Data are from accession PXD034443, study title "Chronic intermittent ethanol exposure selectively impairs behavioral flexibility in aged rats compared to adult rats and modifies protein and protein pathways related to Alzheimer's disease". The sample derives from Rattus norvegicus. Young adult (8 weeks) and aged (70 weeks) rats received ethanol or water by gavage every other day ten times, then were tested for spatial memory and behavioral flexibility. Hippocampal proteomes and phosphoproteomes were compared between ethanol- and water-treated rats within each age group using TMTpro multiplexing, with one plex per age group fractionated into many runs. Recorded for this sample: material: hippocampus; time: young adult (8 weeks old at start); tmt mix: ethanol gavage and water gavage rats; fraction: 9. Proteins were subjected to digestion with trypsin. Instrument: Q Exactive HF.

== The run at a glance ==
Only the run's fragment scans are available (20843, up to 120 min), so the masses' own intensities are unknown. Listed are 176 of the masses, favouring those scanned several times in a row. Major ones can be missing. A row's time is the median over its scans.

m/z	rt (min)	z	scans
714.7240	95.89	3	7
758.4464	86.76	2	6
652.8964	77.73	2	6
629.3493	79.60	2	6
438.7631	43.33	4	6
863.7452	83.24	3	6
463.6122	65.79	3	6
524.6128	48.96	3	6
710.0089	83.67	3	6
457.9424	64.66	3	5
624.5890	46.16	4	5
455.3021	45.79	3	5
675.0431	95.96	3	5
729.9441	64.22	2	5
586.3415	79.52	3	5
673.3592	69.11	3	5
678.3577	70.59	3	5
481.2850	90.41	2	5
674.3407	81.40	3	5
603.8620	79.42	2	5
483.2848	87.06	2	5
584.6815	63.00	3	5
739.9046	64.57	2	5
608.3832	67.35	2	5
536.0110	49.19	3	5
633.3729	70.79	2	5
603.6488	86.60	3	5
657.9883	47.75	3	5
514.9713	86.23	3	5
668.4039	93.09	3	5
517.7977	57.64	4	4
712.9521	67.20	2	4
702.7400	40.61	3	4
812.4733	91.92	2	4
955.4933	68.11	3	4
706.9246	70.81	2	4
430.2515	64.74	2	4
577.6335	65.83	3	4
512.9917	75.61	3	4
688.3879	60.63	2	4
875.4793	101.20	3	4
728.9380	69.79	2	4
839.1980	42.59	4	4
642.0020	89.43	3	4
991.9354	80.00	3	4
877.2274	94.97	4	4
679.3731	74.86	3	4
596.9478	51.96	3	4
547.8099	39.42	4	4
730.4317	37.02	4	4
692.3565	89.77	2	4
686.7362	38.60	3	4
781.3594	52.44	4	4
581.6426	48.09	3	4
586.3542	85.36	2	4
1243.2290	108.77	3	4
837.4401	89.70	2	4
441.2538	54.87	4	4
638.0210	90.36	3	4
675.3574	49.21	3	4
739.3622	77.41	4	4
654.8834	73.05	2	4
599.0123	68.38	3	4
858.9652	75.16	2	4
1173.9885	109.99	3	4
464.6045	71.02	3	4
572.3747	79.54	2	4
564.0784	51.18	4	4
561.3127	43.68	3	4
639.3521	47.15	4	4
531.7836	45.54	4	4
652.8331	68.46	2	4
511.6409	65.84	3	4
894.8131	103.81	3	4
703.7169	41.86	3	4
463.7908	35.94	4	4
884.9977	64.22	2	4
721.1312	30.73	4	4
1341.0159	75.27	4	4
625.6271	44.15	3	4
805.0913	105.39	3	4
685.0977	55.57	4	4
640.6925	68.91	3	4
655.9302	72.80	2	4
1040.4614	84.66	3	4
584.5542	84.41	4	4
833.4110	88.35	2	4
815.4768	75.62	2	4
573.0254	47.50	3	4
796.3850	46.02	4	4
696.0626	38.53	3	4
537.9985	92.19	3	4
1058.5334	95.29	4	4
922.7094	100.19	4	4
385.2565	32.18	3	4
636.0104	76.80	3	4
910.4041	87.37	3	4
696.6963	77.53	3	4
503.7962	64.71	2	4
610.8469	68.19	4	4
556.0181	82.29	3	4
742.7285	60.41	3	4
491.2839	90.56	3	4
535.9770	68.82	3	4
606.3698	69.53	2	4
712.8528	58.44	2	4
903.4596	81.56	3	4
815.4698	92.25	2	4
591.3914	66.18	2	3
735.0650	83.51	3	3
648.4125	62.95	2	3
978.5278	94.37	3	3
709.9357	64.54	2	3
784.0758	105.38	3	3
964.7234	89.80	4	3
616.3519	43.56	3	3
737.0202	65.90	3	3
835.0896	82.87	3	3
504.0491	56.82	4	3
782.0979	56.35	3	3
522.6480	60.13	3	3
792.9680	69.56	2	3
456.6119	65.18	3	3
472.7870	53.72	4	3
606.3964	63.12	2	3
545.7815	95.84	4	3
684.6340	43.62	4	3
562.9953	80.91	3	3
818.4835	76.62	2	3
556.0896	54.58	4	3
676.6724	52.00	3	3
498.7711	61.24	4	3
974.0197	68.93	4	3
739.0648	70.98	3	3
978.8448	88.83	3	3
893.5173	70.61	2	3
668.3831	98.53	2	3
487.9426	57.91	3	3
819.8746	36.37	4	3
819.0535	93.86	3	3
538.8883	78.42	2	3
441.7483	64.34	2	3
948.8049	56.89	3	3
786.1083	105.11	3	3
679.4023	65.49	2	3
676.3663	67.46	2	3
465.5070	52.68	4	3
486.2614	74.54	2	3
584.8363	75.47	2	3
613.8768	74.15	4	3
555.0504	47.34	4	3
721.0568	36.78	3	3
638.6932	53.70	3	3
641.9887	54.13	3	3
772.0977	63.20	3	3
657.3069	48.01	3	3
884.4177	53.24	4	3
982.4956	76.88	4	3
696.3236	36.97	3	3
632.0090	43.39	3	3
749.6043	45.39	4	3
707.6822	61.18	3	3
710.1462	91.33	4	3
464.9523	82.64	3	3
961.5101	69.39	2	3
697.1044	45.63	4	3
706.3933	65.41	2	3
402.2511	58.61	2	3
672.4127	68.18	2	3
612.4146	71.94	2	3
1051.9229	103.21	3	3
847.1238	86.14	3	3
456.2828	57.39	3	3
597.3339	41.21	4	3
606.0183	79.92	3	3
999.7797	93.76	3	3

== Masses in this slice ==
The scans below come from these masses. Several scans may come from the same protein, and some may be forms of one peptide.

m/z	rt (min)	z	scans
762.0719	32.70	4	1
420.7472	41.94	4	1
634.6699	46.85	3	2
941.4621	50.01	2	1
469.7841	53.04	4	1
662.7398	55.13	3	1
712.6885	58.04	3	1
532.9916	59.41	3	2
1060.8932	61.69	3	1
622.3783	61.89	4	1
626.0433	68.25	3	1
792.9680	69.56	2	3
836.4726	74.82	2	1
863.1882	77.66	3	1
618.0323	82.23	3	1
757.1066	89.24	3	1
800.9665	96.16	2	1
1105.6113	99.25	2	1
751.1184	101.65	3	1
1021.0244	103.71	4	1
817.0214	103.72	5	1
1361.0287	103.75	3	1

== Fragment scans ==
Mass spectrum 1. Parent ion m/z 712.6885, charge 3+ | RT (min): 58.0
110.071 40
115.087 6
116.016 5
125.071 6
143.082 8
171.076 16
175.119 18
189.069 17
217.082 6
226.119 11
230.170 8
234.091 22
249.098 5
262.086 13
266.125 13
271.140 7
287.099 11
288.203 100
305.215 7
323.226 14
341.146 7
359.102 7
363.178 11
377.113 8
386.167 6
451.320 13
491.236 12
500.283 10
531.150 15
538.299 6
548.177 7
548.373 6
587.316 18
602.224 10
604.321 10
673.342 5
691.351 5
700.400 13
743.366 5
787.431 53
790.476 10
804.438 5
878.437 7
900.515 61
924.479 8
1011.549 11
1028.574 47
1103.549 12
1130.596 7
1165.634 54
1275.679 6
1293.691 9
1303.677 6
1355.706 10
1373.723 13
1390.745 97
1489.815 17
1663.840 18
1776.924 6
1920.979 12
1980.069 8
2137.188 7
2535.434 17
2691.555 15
Assignment: C[Carbamidomethyl]TDNGVVPQHQLSISPDIR
Est. probability: 99%
Also possible: none found
Peak identities: 175.119 [y1]; 288.203 [y2]; 500.283 [y4]; 587.316 [y5]; 700.400 [y6]; 787.431 [y7]; 900.515 [y8]; 1028.574 [y9]; 1165.634 [y10]; 1293.691 [y11]; 1390.745 [y12]; 1489.815 [y13]; 262.086 [b2]; 377.113 [b3]; 548.177 [b5]; 1011.549 [y9-NH3]; 1275.679 [y11-H2O]; 1373.723 [y12-NH3]; 359.102 [b3-H2O]; 531.150 [b5-NH3]; 234.091 [a2]; 217.082 [int(TD)]; 226.119 [int(PQ)]; 266.125 [int(QH)]; 271.140 [int(NGV)]; 287.099 [int(DNG)]; 363.178 [int(PQH)]; 386.167 [int(DNGV)]; 491.236 [int(PQHQ)]; 604.321 [int(PQHQL)]; 691.351 [int(PQHQLS)]; 110.071 [imm H]

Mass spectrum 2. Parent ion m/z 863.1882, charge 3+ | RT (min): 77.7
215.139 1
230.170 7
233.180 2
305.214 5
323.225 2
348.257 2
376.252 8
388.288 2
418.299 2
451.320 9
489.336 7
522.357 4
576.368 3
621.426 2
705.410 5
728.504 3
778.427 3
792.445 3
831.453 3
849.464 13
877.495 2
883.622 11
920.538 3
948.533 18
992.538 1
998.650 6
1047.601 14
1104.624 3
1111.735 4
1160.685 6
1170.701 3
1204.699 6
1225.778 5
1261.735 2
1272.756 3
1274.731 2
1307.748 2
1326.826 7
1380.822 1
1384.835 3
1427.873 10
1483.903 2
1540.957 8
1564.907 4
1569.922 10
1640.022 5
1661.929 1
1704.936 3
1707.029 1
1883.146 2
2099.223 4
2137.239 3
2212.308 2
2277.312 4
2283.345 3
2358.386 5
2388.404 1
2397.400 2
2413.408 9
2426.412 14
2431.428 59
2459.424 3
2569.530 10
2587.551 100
Assignment: [TMTpro]-AISESGVVLTTNLDK[TMTpro]K[TMTpro]
Est. probability: 99%
Also possible: none found
Peak identities: 451.320 [y1]; 883.622 [y2]; 998.650 [y3]; 1111.735 [y4]; 1225.778 [y5]; 1326.826 [y6]; 1427.873 [y7]; 1540.957 [y8]; 1640.022 [y9]; 1883.146 [y12]; 2099.223 [y14]; 2212.308 [y15]; 376.252 [b1]; 489.336 [b2]; 576.368 [b3]; 705.410 [b4]; 792.445 [b5]; 849.464 [b6]; 948.533 [b7]; 1047.601 [b8]; 1160.685 [b9]; 1261.735 [b10]; 1704.936 [b14]; 2137.239 [b15]; 831.453 [b6-H2O]; 348.257 [a1]; 920.538 [a7]; 2587.551 [parent]; 305.214 [intact tag]

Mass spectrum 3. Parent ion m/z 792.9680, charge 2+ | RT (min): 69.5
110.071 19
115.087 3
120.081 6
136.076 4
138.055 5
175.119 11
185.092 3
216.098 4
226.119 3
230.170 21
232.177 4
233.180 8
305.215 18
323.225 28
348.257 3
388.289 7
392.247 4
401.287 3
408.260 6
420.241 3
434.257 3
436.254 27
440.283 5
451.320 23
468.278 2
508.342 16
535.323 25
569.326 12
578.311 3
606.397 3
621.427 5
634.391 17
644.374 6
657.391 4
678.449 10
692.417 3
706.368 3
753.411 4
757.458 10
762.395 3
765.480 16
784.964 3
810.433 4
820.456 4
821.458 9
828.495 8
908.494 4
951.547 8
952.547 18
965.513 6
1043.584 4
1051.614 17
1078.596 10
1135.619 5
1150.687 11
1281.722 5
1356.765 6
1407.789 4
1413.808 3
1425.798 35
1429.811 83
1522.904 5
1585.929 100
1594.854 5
Assignment: [TMTpro]-MVVGESGLGK[TMTpro]
Est. probability: 99%
Also possible: none found
Peak identities: 451.320 [y1]; 508.342 [y2]; 621.427 [y3]; 678.449 [y4]; 765.480 [y5]; 951.547 [y7]; 436.254 [b1]; 535.323 [b2]; 634.391 [b3]; 820.456 [b5]; 408.260 [a1]; 606.397 [a3]; 305.215 [intact tag]

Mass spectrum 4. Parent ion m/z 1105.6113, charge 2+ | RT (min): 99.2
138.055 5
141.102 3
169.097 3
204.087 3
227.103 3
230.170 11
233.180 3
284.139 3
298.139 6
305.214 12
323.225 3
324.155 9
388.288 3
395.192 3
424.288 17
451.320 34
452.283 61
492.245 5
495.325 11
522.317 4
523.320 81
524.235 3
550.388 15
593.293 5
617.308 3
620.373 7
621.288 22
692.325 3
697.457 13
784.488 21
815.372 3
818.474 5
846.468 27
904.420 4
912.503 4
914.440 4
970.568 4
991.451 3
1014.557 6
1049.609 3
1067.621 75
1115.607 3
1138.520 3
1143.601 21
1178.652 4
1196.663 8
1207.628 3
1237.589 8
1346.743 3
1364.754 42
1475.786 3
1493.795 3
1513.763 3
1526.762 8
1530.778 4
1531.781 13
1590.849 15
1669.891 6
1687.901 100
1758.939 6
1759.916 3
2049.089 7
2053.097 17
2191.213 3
Assignment: [TMTpro]-FAPPEPAEPWSFVK[TMTpro]
Est. probability: 99%
Also possible: none found
Peak identities: 451.320 [y1]; 550.388 [y2]; 697.457 [y3]; 784.488 [y4]; 970.568 [y5]; 1067.621 [y6]; 1196.663 [y7]; 1364.754 [y9]; 1493.795 [y10]; 1590.849 [y11]; 1687.901 [y12]; 1758.939 [y13]; 452.283 [b1]; 523.320 [b2]; 620.373 [b3]; 846.468 [b5]; 1014.557 [b7]; 1143.601 [b8]; 1513.763 [b11]; 1759.916 [b13]; 1049.609 [y6-H2O]; 1178.652 [y7-H2O]; 1346.743 [y9-H2O]; 1475.786 [y10-H2O]; 1669.891 [y12-H2O]; 424.288 [a1]; 495.325 [a2]; 818.474 [a5]; 1115.607 [a8]; 141.102 [int(AP-CO)]; 169.097 [int(AP)]; 227.103 [int(PE)]; 284.139 [int(PW)]; 298.139 [int(EPA)]; 324.155 [int(PPE)]; 395.192 [int(APPE)]; 492.245 [int(PPEPA)]; 524.235 [int(PEPAE)]; 617.308 [int(PWSFV)]; 621.288 [int(PPEPAE)]; 305.214 [intact tag]

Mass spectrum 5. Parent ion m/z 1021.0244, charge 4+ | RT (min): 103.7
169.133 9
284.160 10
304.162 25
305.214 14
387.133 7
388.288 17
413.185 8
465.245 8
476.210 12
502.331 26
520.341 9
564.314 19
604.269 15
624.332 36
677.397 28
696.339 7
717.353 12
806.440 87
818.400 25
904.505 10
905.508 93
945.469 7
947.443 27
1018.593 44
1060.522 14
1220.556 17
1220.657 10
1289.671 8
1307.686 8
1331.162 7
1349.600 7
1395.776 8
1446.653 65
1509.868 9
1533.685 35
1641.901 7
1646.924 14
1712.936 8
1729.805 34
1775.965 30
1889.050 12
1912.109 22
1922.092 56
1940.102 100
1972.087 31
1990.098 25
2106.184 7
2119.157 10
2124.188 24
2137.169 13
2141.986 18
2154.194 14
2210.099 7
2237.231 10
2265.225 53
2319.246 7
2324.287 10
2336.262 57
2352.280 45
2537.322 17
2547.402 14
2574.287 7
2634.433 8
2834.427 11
Assignment: [TMTpro]-C[Carbamidomethyl]VLEVISDSLSK[TMTpro]PSPMPVSPEC[Carbamidomethyl]LETLQGDER
Est. probability: 99%
Also possible: none found
Peak identities: 304.162 [y2]; 476.210 [y4]; 604.269 [y5]; 717.353 [y6]; 818.400 [y7]; 947.443 [y8]; 1060.522 [y9]; 1220.556 [y10]; 1349.600 [y11]; 1446.653 [y12]; 1533.685 [y13]; 1729.805 [y15]; 2141.986 [y19]; 2574.287 [y20]; 1331.162 [y21++]; 465.245 [b1]; 564.314 [b2]; 677.397 [b3]; 806.440 [b4]; 905.508 [b5]; 1018.593 [b6]; 1220.657 [b8]; 1307.686 [b9]; 1940.102 [b12]; 2124.188 [b14]; 2352.280 [b16]; 1289.671 [b9-H2O]; 1922.092 [b12-H2O]; 2106.184 [b14-H2O]; 1912.109 [a12]; 2324.287 [a16]; 284.160 [int(PVS)]; 387.133 [int(PEC[Carbamidomethyl])]; 413.185 [int(PSPM)]; 502.331 [int(SK[TMTpro]-H2O)]; 520.341 [int(SK[TMTpro])]; 305.214 [intact tag]

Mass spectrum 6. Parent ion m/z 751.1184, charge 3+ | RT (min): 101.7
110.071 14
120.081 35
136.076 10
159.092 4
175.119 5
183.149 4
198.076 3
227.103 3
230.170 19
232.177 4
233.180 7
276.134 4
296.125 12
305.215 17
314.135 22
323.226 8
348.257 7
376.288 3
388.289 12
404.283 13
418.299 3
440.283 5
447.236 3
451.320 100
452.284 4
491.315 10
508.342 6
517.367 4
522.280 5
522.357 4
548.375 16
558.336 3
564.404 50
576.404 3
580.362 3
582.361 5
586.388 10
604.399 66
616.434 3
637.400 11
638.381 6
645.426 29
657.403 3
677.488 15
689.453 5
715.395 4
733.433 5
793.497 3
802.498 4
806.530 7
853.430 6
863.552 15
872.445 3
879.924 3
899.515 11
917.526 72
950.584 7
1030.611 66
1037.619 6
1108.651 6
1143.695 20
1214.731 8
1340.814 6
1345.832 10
Assignment: [TMTpro]-VSIPTDLIASSGEIIK[TMTpro]
Est. probability: 99%
Also possible: none found
Peak identities: 451.320 [y1]; 564.404 [y2]; 677.488 [y3]; 806.530 [y4]; 863.552 [y5]; 950.584 [y6]; 1037.619 [y7]; 1108.651 [y8]; 404.283 [b1]; 491.315 [b2]; 604.399 [b3]; 802.498 [b5]; 917.526 [b6]; 1030.611 [b7]; 1143.695 [b8]; 1214.731 [b9]; 586.388 [b3-H2O]; 899.515 [b6-H2O]; 376.288 [a1]; 576.404 [a3]; 296.125 [int(PTD-H2O)]; 314.135 [int(PTD)]; 305.215 [intact tag]

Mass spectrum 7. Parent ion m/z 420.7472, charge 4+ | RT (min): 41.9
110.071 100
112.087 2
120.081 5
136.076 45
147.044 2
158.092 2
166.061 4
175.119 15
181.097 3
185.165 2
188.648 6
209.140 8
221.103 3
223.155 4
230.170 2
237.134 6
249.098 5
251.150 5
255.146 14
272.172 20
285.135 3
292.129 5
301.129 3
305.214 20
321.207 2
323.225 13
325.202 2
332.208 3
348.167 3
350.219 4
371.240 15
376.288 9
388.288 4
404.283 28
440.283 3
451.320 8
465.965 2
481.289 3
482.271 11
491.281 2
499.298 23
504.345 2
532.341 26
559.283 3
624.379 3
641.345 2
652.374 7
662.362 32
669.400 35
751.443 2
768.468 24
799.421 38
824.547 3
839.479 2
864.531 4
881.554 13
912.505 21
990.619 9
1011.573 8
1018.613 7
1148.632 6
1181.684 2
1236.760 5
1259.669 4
Assignment: [TMTpro]-VQHVIHYQVPR
Est. probability: 99%
Also possible: none found
Peak identities: 175.119 [y1]; 272.172 [y2]; 371.240 [y3]; 499.298 [y4]; 662.362 [y5]; 799.421 [y6]; 912.505 [y7]; 1011.573 [y8]; 1148.632 [y9]; 404.283 [b1]; 532.341 [b2]; 669.400 [b3]; 768.468 [b4]; 881.554 [b5]; 1018.613 [b6]; 1181.684 [b7]; 158.092 [y1-NH3]; 255.146 [y2-NH3]; 481.289 [y4-H2O]; 482.271 [y4-NH3]; 1259.669 [y10-NH3]; 652.374 [b3-NH3]; 751.443 [b4-NH3]; 864.531 [b5-NH3]; 376.288 [a1]; 504.345 [a2]; 990.619 [a6]; 209.140 [int(HV-CO)]; 223.155 [int(IH-CO)]; 237.134 [int(HV)]; 251.150 [int(IH)]; 292.129 [int(YQ)]; 301.129 [int(HY)]; 350.219 [int(HVI)]; 110.071 [imm H]; 112.087 [imm R-NH3]; 136.076 [imm Y]; 305.214 [intact tag]

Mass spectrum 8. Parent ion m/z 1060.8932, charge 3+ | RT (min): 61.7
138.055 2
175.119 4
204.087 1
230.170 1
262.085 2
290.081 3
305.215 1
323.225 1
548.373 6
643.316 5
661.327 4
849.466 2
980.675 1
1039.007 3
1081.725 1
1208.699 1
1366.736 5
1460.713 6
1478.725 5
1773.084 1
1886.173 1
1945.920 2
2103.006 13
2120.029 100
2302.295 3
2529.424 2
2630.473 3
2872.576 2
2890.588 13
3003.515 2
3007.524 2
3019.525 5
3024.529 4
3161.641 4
Assignment: [TMTpro]-C[Carbamidomethyl]EPYTNLC[Carbamidomethyl]QEIYSHTK[TMTpro]PK[TMTpro]
Est. probability: 60%
Also possible: none of these (confidence 40%)
Peak identities: 548.373 [y2]; 980.675 [y3]; 1081.725 [y4]; 305.215 [intact tag]

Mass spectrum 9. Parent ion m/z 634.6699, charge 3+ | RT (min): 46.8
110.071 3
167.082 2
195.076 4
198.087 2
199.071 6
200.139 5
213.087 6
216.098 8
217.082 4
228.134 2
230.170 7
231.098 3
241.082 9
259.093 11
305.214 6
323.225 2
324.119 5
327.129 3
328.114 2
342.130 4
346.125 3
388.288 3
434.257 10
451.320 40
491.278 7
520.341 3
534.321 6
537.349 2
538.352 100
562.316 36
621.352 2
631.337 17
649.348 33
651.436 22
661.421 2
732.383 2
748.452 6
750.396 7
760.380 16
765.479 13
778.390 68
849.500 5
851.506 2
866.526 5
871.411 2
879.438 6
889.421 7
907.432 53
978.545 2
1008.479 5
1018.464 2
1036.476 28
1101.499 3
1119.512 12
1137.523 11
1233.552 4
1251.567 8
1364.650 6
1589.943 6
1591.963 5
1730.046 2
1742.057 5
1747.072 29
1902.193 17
Assignment: [TMTpro]-EGASEEETNLSK[TMTpro]
Est. probability: 99%
Also possible: none found
Peak identities: 451.320 [y1]; 538.352 [y2]; 651.436 [y3]; 765.479 [y4]; 866.526 [y5]; 434.257 [b1]; 491.278 [b2]; 562.316 [b3]; 649.348 [b4]; 778.390 [b5]; 907.432 [b6]; 1036.476 [b7]; 1137.523 [b8]; 1251.567 [b9]; 1364.650 [b10]; 520.341 [y2-H2O]; 748.452 [y4-NH3]; 849.500 [y5-NH3]; 978.545 [y6-NH3]; 631.337 [b4-H2O]; 760.380 [b5-H2O]; 889.421 [b6-H2O]; 1018.464 [b7-H2O]; 1119.512 [b8-H2O]; 1233.552 [b9-H2O]; 534.321 [a3]; 621.352 [a4]; 750.396 [a5]; 879.438 [a6]; 1008.479 [a7]; 198.087 [int(TN-H2O)]; 199.071 [int(SE-H2O)]; 200.139 [int(NL-CO)]; 213.087 [int(ET-H2O)]; 216.098 [int(TN)]; 217.082 [int(SE)]; 228.134 [int(NL)]; 231.098 [int(ET)]; 241.082 [int(EE-H2O)]; 259.093 [int(EE)]; 328.114 [int(SEE-H2O)]; 346.125 [int(SEE)]; 305.214 [intact tag]

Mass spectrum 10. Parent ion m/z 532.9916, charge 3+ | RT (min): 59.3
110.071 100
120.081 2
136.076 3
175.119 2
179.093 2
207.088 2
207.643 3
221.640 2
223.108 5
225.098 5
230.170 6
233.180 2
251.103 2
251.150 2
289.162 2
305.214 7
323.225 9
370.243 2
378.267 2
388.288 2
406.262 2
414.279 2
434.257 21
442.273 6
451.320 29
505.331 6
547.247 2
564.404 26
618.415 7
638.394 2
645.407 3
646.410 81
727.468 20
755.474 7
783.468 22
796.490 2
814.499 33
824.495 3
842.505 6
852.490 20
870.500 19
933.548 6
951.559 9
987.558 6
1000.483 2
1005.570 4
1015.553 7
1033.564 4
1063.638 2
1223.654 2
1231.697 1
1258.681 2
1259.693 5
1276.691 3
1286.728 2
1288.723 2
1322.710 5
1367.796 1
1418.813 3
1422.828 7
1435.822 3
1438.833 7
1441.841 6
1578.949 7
Assignment: [TMTpro]-EVLHSYLK[TMTpro]
Est. probability: 99%
Also possible: none found
Peak identities: 451.320 [y1]; 564.404 [y2]; 727.468 [y3]; 814.499 [y4]; 951.559 [y5]; 434.257 [b1]; 646.410 [b3]; 783.468 [b4]; 870.500 [b5]; 1033.564 [b6]; 796.490 [y4-H2O]; 933.548 [y5-H2O]; 852.490 [b5-H2O]; 1015.553 [b6-H2O]; 406.262 [a1]; 505.331 [a2]; 618.415 [a3]; 755.474 [a4]; 842.505 [a5]; 1005.570 [a6]; 207.088 [int(HS-H2O)]; 223.108 [int(SY-CO)]; 225.098 [int(HS)]; 251.103 [int(SY)]; 251.150 [int(LH)]; 110.071 [imm H]; 136.076 [imm Y]; 305.214 [intact tag]

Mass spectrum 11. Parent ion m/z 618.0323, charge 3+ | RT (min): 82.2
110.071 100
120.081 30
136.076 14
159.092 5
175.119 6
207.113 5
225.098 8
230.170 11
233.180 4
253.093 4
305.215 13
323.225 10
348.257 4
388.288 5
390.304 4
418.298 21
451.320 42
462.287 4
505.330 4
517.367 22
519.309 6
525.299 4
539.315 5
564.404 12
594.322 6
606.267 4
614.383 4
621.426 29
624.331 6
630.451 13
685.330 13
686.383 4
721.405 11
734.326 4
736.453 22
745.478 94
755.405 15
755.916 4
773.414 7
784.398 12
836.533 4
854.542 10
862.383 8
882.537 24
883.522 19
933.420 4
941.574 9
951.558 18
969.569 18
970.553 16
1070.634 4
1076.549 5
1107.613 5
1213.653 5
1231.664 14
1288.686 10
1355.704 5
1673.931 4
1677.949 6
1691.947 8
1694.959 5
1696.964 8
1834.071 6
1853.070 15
Assignment: [TMTpro]-LVLDHSFDGLK[TMTpro]
Est. probability: 99%
Also possible: none found
Peak identities: 451.320 [y1]; 564.404 [y2]; 621.426 [y3]; 736.453 [y4]; 883.522 [y5]; 970.553 [y6]; 1107.613 [y7]; 418.298 [b1]; 517.367 [b2]; 630.451 [b3]; 745.478 [b4]; 882.537 [b5]; 969.569 [b6]; 1231.664 [b8]; 1288.686 [b9]; 951.558 [b6-H2O]; 1213.653 [b8-H2O]; 390.304 [a1]; 854.542 [a5]; 941.574 [a6]; 225.098 [int(HS)]; 253.093 [int(DH)]; 110.071 [imm H]; 120.081 [imm F]; 305.215 [intact tag]

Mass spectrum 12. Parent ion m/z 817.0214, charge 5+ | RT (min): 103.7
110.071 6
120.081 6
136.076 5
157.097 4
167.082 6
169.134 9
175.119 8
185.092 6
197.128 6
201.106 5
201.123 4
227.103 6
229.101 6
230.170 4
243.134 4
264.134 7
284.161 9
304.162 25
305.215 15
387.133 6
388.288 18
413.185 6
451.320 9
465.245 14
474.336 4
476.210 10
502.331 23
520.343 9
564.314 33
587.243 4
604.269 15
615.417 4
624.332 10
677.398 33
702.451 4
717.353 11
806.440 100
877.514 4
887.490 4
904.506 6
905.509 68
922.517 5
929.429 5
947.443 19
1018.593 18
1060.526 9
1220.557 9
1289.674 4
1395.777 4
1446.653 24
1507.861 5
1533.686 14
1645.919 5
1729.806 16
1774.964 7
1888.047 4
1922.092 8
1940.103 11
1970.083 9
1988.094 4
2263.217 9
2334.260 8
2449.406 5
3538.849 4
Same neutral mass as scan 5, in a different charge state and at about the same time. Shared peaks include scan 5's y5, y6, y8, y9, y10, y12, y13 and y15.
Assignment: [TMTpro]-C[Carbamidomethyl]VLEVISDSLSK[TMTpro]PSPMPVSPEC[Carbamidomethyl]LETLQGDER
Est. probability: 99%
Also possible: none found
Peak identities: 175.119 [y1]; 304.162 [y2]; 476.210 [y4]; 604.269 [y5]; 717.353 [y6]; 947.443 [y8]; 1060.526 [y9]; 1220.557 [y10]; 1446.653 [y12]; 1533.686 [y13]; 1729.806 [y15]; 465.245 [b1]; 564.314 [b2]; 677.398 [b3]; 806.440 [b4]; 905.509 [b5]; 1018.593 [b6]; 1940.103 [b12]; 587.243 [y5-NH3]; 929.429 [y8-H2O]; 887.490 [b5-H2O]; 1289.674 [b9-H2O]; 1922.092 [b12-H2O]; 2334.260 [b16-H2O]; 877.514 [a5]; 157.097 [int(PS-CO)]; 167.082 [int(PS-H2O)]; 169.134 [int(PV-CO)]; 185.092 [int(PS)]; 197.128 [int(PV)]; 201.106 [int(PM-CO)]; 201.123 [int(IS)]; 227.103 [int(PE)]; 229.101 [int(PM)]; 243.134 [int(LE)]; 284.161 [int(PVS)]; 387.133 [int(PEC[Carbamidomethyl])]; 413.185 [int(PSPM)]; 502.331 [int(SK[TMTpro]-H2O)]; 520.343 [int(SK[TMTpro])]; 305.215 [intact tag]

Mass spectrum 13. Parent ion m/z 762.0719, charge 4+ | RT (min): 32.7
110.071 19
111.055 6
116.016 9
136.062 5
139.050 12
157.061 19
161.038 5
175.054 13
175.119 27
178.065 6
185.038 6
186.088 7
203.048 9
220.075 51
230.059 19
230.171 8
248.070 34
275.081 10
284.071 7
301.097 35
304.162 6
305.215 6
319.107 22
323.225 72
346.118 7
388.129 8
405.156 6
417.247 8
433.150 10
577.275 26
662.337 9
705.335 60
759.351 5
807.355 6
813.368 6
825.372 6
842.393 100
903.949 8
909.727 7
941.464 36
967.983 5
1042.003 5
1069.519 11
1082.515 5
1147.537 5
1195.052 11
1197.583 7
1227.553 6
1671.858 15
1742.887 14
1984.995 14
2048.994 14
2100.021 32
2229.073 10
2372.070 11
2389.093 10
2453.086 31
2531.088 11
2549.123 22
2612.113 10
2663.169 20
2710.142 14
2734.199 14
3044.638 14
Assignment: [TMTpro]-C[Carbamidomethyl]SANC[Carbamidomethyl]C[Carbamidomethyl]EDNQASM[Oxidation]QQVHQC[Carbamidomethyl]IER
Est. probability: 90%
Also possible: none found
Peak identities: 175.119 [y1]; 304.162 [y2]; 417.247 [y3]; 577.275 [y4]; 705.335 [y5]; 842.393 [y6]; 941.464 [y7]; 1069.519 [y8]; 1197.583 [y9]; 825.372 [y6-NH3]; 807.355 [y13-NH3++]; 346.118 [int(ANC[Carbamidomethyl])]; 433.150 [int(SANC[Carbamidomethyl])]; 110.071 [imm H]; 305.215 [intact tag]

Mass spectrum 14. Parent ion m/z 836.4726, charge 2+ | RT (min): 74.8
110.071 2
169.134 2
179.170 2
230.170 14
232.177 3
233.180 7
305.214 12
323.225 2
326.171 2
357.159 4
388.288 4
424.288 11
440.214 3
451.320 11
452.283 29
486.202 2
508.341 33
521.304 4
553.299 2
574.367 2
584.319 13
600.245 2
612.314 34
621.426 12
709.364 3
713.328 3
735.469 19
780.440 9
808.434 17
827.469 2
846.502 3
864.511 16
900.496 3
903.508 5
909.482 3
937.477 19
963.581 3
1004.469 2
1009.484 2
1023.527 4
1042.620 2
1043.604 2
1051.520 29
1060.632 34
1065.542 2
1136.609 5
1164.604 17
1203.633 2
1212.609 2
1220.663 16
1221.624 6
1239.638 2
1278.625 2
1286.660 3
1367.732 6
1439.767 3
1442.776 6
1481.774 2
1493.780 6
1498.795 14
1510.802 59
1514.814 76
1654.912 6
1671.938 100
Assignment: [TMTpro]-FC[Carbamidomethyl]PVENIGK[TMTpro]
Est. probability: 99%
Also possible: none found
Peak identities: 451.320 [y1]; 508.341 [y2]; 621.426 [y3]; 735.469 [y4]; 864.511 [y5]; 963.581 [y6]; 1060.632 [y7]; 1220.663 [y8]; 452.283 [b1]; 612.314 [b2]; 709.364 [b3]; 808.434 [b4]; 937.477 [b5]; 1051.520 [b6]; 1164.604 [b7]; 1221.624 [b8]; 846.502 [y5-H2O]; 1042.620 [y7-H2O]; 1043.604 [y7-NH3]; 424.288 [a1]; 584.319 [a2]; 780.440 [a4]; 909.482 [a5]; 1023.527 [a6]; 1136.609 [a7]; 827.469 [parent-H2O++]; 1671.938 [parent]; 326.171 [int(PVE)]; 357.159 [int(C[Carbamidomethyl]PV)]; 440.214 [int(PVEN)]; 486.202 [int(C[Carbamidomethyl]PVE)]; 553.299 [int(PVENI)]; 305.214 [intact tag]

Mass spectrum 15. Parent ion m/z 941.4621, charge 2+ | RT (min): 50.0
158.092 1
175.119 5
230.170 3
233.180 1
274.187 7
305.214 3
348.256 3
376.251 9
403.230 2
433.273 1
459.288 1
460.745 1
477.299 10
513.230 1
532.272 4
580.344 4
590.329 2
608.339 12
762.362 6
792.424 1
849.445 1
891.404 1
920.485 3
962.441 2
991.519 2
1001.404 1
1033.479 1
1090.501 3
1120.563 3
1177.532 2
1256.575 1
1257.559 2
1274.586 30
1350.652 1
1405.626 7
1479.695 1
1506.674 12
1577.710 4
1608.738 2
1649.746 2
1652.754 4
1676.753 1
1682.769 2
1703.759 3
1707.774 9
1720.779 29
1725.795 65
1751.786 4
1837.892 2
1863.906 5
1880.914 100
Assignment: [TMTpro]-ATMPSGAAETEEEVR
Est. probability: 99%
Also possible: none found
Peak identities: 175.119 [y1]; 274.187 [y2]; 403.230 [y3]; 532.272 [y4]; 762.362 [y6]; 891.404 [y7]; 962.441 [y8]; 1033.479 [y9]; 1090.501 [y10]; 1177.532 [y11]; 1274.586 [y12]; 1405.626 [y13]; 1506.674 [y14]; 376.251 [b1]; 477.299 [b2]; 608.339 [b3]; 792.424 [b5]; 849.445 [b6]; 920.485 [b7]; 991.519 [b8]; 1120.563 [b9]; 1350.652 [b11]; 1479.695 [b12]; 1608.738 [b13]; 158.092 [y1-NH3]; 1256.575 [y12-H2O]; 1257.559 [y12-NH3]; 459.288 [b2-H2O]; 590.329 [b3-H2O]; 348.256 [a1]; 580.344 [a3]; 513.230 [int(PSGAAE)]; 305.214 [intact tag]

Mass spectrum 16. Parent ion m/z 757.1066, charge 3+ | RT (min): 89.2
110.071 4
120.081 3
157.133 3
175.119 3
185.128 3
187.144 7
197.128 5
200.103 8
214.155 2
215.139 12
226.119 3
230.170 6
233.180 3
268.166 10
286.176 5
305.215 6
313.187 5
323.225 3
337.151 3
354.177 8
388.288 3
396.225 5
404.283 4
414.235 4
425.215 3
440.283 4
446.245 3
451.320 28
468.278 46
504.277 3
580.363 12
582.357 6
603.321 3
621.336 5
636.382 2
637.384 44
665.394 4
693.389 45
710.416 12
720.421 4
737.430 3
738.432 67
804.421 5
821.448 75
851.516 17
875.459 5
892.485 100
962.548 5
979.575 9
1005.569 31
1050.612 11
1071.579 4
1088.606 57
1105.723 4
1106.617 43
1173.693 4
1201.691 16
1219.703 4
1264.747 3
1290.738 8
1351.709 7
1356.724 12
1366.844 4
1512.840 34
Assignment: [TMTpro]-YPQQAITIAQITGEK[TMTpro]
Est. probability: 99%
Also possible: none found
Peak identities: 451.320 [y1]; 580.363 [y2]; 637.384 [y3]; 738.432 [y4]; 851.516 [y5]; 979.575 [y6]; 1050.612 [y7]; 582.357 [y8++]; 1264.747 [y9]; 468.278 [b1]; 693.389 [b3]; 821.448 [b4]; 892.485 [b5]; 1005.569 [b6]; 1106.617 [b7]; 1219.703 [b8]; 1290.738 [b9]; 720.421 [y4-H2O]; 962.548 [y6-NH3]; 804.421 [b4-NH3]; 875.459 [b5-NH3]; 1088.606 [b7-H2O]; 1201.691 [b8-H2O]; 440.283 [a1]; 665.394 [a3]; 157.133 [int(AI-CO)]; 185.128 [int(AI)]; 187.144 [int(IT-CO)]; 197.128 [int(IT-H2O)]; 200.103 [int(QA)]; 215.139 [int(IT)]; 226.119 [int(PQ)]; 268.166 [int(AIT-H2O)]; 286.176 [int(AIT)]; 313.187 [int(QAI)]; 354.177 [int(PQQ)]; 414.235 [int(QAIT)]; 425.215 [int(PQQA)]; 305.215 [intact tag]

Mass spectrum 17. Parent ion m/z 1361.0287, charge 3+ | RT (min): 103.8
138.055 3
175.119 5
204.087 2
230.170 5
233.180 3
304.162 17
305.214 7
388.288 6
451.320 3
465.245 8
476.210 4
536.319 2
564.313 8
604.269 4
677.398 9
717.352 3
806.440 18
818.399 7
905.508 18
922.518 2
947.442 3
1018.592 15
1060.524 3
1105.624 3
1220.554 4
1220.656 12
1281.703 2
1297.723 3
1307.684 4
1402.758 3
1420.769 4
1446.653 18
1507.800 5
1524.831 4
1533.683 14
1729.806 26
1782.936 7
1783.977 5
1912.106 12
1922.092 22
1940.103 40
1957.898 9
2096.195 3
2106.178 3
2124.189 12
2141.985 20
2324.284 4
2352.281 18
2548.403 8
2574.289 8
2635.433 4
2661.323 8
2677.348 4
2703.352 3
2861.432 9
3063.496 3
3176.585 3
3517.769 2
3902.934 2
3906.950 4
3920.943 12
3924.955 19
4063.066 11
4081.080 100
The same neutral mass as scan 5, at another charge and at about the same time. Recurring here: scan 5's y8, y9, y10, y12, y13, y15, y19 and y20.
Assignment: [TMTpro]-C[Carbamidomethyl]VLEVISDSLSK[TMTpro]PSPMPVSPEC[Carbamidomethyl]LETLQGDER
Est. probability: 99%
Also possible: none found
Peak identities: 175.119 [y1]; 304.162 [y2]; 476.210 [y4]; 604.269 [y5]; 717.352 [y6]; 818.399 [y7]; 947.442 [y8]; 1060.524 [y9]; 1220.554 [y10]; 1446.653 [y12]; 1533.683 [y13]; 1729.806 [y15]; 1957.898 [y17]; 2141.985 [y19]; 2574.289 [y20]; 2661.323 [y21]; 2861.432 [y23]; 3063.496 [y25]; 3176.585 [y26]; 3517.769 [y29]; 465.245 [b1]; 564.313 [b2]; 677.398 [b3]; 806.440 [b4]; 905.508 [b5]; 1018.592 [b6]; 1105.624 [b7]; 1220.656 [b8]; 1307.684 [b9]; 1420.769 [b10]; 1507.800 [b11]; 1940.103 [b12]; 2124.189 [b14]; 2352.281 [b16]; 2548.403 [b18]; 2635.433 [b19]; 3906.950 [b30]; 1402.758 [b10-H2O]; 1922.092 [b12-H2O]; 2106.178 [b14-H2O]; 536.319 [a2]; 1912.106 [a12]; 2096.195 [a14]; 2324.284 [a16]; 4081.080 [parent]; 305.214 [intact tag]

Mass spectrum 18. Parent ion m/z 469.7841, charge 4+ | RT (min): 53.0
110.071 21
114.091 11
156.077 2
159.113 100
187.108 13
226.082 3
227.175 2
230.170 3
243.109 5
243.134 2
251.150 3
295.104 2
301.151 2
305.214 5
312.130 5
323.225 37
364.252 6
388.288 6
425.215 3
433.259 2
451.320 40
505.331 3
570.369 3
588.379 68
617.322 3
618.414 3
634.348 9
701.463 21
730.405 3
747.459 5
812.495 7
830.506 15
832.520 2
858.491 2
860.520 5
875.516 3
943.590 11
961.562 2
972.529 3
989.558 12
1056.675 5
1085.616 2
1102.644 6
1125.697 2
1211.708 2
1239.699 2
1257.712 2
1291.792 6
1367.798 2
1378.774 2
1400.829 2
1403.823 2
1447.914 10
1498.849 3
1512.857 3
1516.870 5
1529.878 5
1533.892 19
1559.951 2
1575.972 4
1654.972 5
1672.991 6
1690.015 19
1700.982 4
Assignment: [TMTpro]-SVNQSLLELHK[TMTpro]
Est. probability: 99%
Also possible: none found
Peak identities: 451.320 [y1]; 588.379 [y2]; 701.463 [y3]; 830.506 [y4]; 943.590 [y5]; 1056.675 [y6]; 570.369 [y2-H2O]; 812.495 [y4-H2O]; 1125.697 [y7-H2O]; 1367.798 [y9-H2O]; 364.252 [a1]; 110.071 [imm H]; 305.214 [intact tag]

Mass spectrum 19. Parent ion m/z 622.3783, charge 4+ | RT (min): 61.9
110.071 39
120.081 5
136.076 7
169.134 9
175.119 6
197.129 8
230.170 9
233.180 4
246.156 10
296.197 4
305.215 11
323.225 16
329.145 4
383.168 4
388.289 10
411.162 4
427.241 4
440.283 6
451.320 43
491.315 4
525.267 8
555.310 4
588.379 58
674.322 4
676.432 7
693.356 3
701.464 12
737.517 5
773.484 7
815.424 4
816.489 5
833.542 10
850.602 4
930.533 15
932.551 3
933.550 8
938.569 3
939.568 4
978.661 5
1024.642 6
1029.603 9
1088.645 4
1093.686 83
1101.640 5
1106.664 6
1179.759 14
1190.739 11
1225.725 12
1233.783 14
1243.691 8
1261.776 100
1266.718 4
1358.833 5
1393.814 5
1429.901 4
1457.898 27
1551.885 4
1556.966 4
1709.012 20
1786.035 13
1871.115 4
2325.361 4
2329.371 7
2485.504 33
Assignment: [TMTpro]-K[TMTpro]LAGDPAPVVNDIHK[TMTpro]
Est. probability: 99%
Also possible: none found
Peak identities: 451.320 [y1]; 588.379 [y2]; 701.464 [y3]; 816.489 [y4]; 930.533 [y5]; 1029.603 [y6]; 1225.725 [y8]; 1393.814 [y10]; 737.517 [b1]; 850.602 [b2]; 978.661 [b4]; 1093.686 [b5]; 1190.739 [b6]; 1261.776 [b7]; 1358.833 [b8]; 1457.898 [b9]; 1556.966 [b10]; 1786.035 [b12]; 1233.783 [a7]; 1429.901 [a9]; 169.134 [int(PV-CO)]; 197.129 [int(PV)]; 296.197 [int(PVV)]; 329.145 [int(VND)]; 525.267 [int(PVVND)]; 110.071 [imm H]; 305.215 [intact tag]

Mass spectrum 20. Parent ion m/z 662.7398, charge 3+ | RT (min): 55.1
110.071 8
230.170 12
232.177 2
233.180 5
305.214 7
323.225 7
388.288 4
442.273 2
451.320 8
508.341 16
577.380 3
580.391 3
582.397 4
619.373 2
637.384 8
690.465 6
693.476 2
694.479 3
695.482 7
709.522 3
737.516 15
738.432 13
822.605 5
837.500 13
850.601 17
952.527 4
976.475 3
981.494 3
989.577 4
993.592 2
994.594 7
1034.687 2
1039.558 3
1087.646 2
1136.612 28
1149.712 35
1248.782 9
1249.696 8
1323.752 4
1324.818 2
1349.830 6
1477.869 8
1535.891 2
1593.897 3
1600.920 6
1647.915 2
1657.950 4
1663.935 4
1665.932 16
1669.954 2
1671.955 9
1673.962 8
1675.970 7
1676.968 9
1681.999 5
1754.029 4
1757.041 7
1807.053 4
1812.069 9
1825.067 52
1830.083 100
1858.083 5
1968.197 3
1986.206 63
Assignment: [TMTpro]-K[TMTpro]LPSDVTEGK[TMTpro]
Est. probability: 99%
Also possible: none found
Peak identities: 451.320 [y1]; 508.341 [y2]; 637.384 [y3]; 738.432 [y4]; 837.500 [y5]; 952.527 [y6]; 1039.558 [y7]; 1136.612 [y8]; 1249.696 [y9]; 737.516 [b1]; 850.601 [b2]; 1034.687 [b4]; 1149.712 [b5]; 1248.782 [b6]; 1349.830 [b7]; 1535.891 [b9]; 619.373 [y3-H2O]; 709.522 [a1]; 822.605 [a2]; 1986.206 [parent]; 305.214 [intact tag]

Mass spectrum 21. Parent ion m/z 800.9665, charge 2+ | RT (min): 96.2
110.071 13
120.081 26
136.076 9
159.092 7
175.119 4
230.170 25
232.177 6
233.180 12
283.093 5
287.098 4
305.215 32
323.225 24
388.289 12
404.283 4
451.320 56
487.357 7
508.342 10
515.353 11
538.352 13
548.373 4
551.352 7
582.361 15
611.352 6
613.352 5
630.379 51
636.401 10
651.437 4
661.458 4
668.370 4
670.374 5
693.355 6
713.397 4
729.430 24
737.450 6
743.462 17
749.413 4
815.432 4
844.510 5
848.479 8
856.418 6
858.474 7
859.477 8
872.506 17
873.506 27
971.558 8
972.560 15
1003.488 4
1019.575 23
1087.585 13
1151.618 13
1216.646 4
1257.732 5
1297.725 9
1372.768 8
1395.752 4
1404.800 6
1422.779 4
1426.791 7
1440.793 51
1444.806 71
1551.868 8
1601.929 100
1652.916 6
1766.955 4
Assignment: [TMTpro]-PLDIEFMK[TMTpro]
Est. probability: 65%
Also possible: [TMTpro]-PLDLEFMK[TMTpro] (confidence 30%)
Mass alone cannot separate the I and L versions.
Peak identities, taking the likeliest candidate: 451.320 [y1]; 582.361 [y2]; 729.430 [y3]; 858.474 [y4]; 971.558 [y5]; 515.353 [b2]; 630.379 [b3]; 743.462 [b4]; 872.506 [b5]; 1019.575 [b6]; 487.357 [a2]; 844.510 [a5]; 120.081 [imm F]; 305.215 [intact tag]; 859.477 [y4 isotope]

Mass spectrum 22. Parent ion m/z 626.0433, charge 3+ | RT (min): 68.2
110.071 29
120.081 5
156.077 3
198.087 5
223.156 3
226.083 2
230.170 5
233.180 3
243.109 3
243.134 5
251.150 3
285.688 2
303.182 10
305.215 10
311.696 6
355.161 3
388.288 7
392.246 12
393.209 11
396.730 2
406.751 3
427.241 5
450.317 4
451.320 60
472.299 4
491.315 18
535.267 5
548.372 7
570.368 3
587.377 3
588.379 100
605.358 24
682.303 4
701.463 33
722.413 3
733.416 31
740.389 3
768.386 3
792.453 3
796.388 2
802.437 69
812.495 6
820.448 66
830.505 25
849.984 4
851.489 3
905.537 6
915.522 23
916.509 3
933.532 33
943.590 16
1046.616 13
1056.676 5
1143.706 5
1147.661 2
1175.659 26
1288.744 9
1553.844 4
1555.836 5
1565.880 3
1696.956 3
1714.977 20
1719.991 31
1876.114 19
Same neutral mass as scan 18, at another charge, but 15 min later. Shared peaks include scan 18's y1, y2, y3, y4, y5 and y6.
Assignment: [TMTpro]-SVNQSLLELHK[TMTpro]
Est. probability: 99%
Also possible: none found
Peak identities: 451.320 [y1]; 588.379 [y2]; 701.463 [y3]; 830.505 [y4]; 943.590 [y5]; 472.299 [y5++]; 1056.676 [y6]; 1143.706 [y7]; 392.246 [b1]; 491.315 [b2]; 605.358 [b3]; 733.416 [b4]; 820.448 [b5]; 933.532 [b6]; 1046.616 [b7]; 1175.659 [b8]; 1288.744 [b9]; 570.368 [y2-H2O]; 812.495 [y4-H2O]; 406.751 [y4-H2O++]; 802.437 [b5-H2O]; 915.522 [b6-H2O]; 916.509 [b6-NH3]; 792.453 [a5]; 905.537 [a6]; 1147.661 [a8]; 1876.114 [parent]; 223.156 [int(LH-CO)]; 243.109 [int(NQ)]; 243.134 [int(LE)]; 251.150 [int(LH)]; 110.071 [imm H]; 305.215 [intact tag]

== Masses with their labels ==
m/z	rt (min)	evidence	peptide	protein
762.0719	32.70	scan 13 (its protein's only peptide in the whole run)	[TMTpro]-C[Carbamidomethyl]SANC[Carbamidomethyl]C[Carbamidomethyl]EDNQASM[Oxidation]QQVHQC[Carbamidomethyl]IER	Fam136a (rests on one peptide)
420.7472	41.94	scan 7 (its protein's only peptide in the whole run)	[TMTpro]-VQHVIHYQVPR	Ddx24 (rests on one peptide)
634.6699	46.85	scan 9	[TMTpro]-EGASEEETNLSK[TMTpro]	Ces1c
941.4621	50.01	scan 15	[TMTpro]-ATMPSGAAETEEEVR	Arhgef28
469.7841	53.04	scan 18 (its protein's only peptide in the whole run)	[TMTpro]-SVNQSLLELHK[TMTpro]	Fth1 (rests on one peptide)
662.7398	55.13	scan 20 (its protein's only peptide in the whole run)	[TMTpro]-K[TMTpro]LPSDVTEGK[TMTpro]	Rbm28 (rests on one peptide)
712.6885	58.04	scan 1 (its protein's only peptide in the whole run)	C[Carbamidomethyl]TDNGVVPQHQLSISPDIR	Adcy9 (rests on one peptide)
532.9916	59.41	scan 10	[TMTpro]-EVLHSYLK[TMTpro]	Pmpca
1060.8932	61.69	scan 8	[TMTpro]-C[Carbamidomethyl]EPYTNLC[Carbamidomethyl]QEIYSHTK[TMTpro]PK[TMTpro] (uncertain)	Apoo, if the peptide is right
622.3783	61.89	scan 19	[TMTpro]-K[TMTpro]LAGDPAPVVNDIHK[TMTpro]	Dag1
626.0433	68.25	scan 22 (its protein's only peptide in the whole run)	[TMTpro]-SVNQSLLELHK[TMTpro]	Fth1 (rests on one peptide)
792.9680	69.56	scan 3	[TMTpro]-MVVGESGLGK[TMTpro]	Septin7 (or a close relative)
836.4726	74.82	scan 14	[TMTpro]-FC[Carbamidomethyl]PVENIGK[TMTpro]	Pmpca
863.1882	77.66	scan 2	[TMTpro]-AISESGVVLTTNLDK[TMTpro]K[TMTpro]	Ces1c
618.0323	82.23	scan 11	[TMTpro]-LVLDHSFDGLK[TMTpro]	Arhgef28
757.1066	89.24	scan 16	[TMTpro]-YPQQAITIAQITGEK[TMTpro]	Apoo
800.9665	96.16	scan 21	[TMTpro]-PLDIEFMK[TMTpro] (I or L uncertain)	Septin7 (or a close relative)
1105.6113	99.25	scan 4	[TMTpro]-FAPPEPAEPWSFVK[TMTpro]	Ces1c
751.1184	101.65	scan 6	[TMTpro]-VSIPTDLIASSGEIIK[TMTpro]	Dag1
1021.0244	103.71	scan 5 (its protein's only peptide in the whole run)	[TMTpro]-C[Carbamidomethyl]VLEVISDSLSK[TMTpro]PSPMPVSPEC[Carbamidomethyl]LETLQGDER	Chga (rests on one peptide)
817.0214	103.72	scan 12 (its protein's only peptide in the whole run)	[TMTpro]-C[Carbamidomethyl]VLEVISDSLSK[TMTpro]PSPMPVSPEC[Carbamidomethyl]LETLQGDER	Chga (rests on one peptide)
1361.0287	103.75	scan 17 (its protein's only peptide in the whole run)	[TMTpro]-C[Carbamidomethyl]VLEVISDSLSK[TMTpro]PSPMPVSPEC[Carbamidomethyl]LETLQGDER	Chga (rests on one peptide)

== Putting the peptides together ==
- Scans 2, 4 and 9: 3 peptides of Carboxylesterase 1C (Ces1c, P10959). These scans cover residues 65-78, 243-258 and 468-479 of its 549 residues.
- Scans 3 and 21: 2 peptides of Septin-7 (Septin7, Q9WVC0). These scans cover residues 53-62 and 173-180 of its 436 residues. Each could also come from a close relative.
- Scans 6 and 19: 2 peptides of Dystroglycan 1 (Dag1, F1M8K0). These scans cover residues 78-93 and 609-623 of its 893 residues.
- Scans 10 and 14: 2 peptides of Mitochondrial-processing peptidase subunit alpha (Pmpca, P20069). These scans cover residues 223-231 and 235-242 of its 524 residues.
- Scans 11 and 15: 2 peptides of Rho guanine nucleotide exchange factor 28 (Arhgef28, P0C6P5). These scans cover residues 291-305 and 339-349 of its 1700 residues.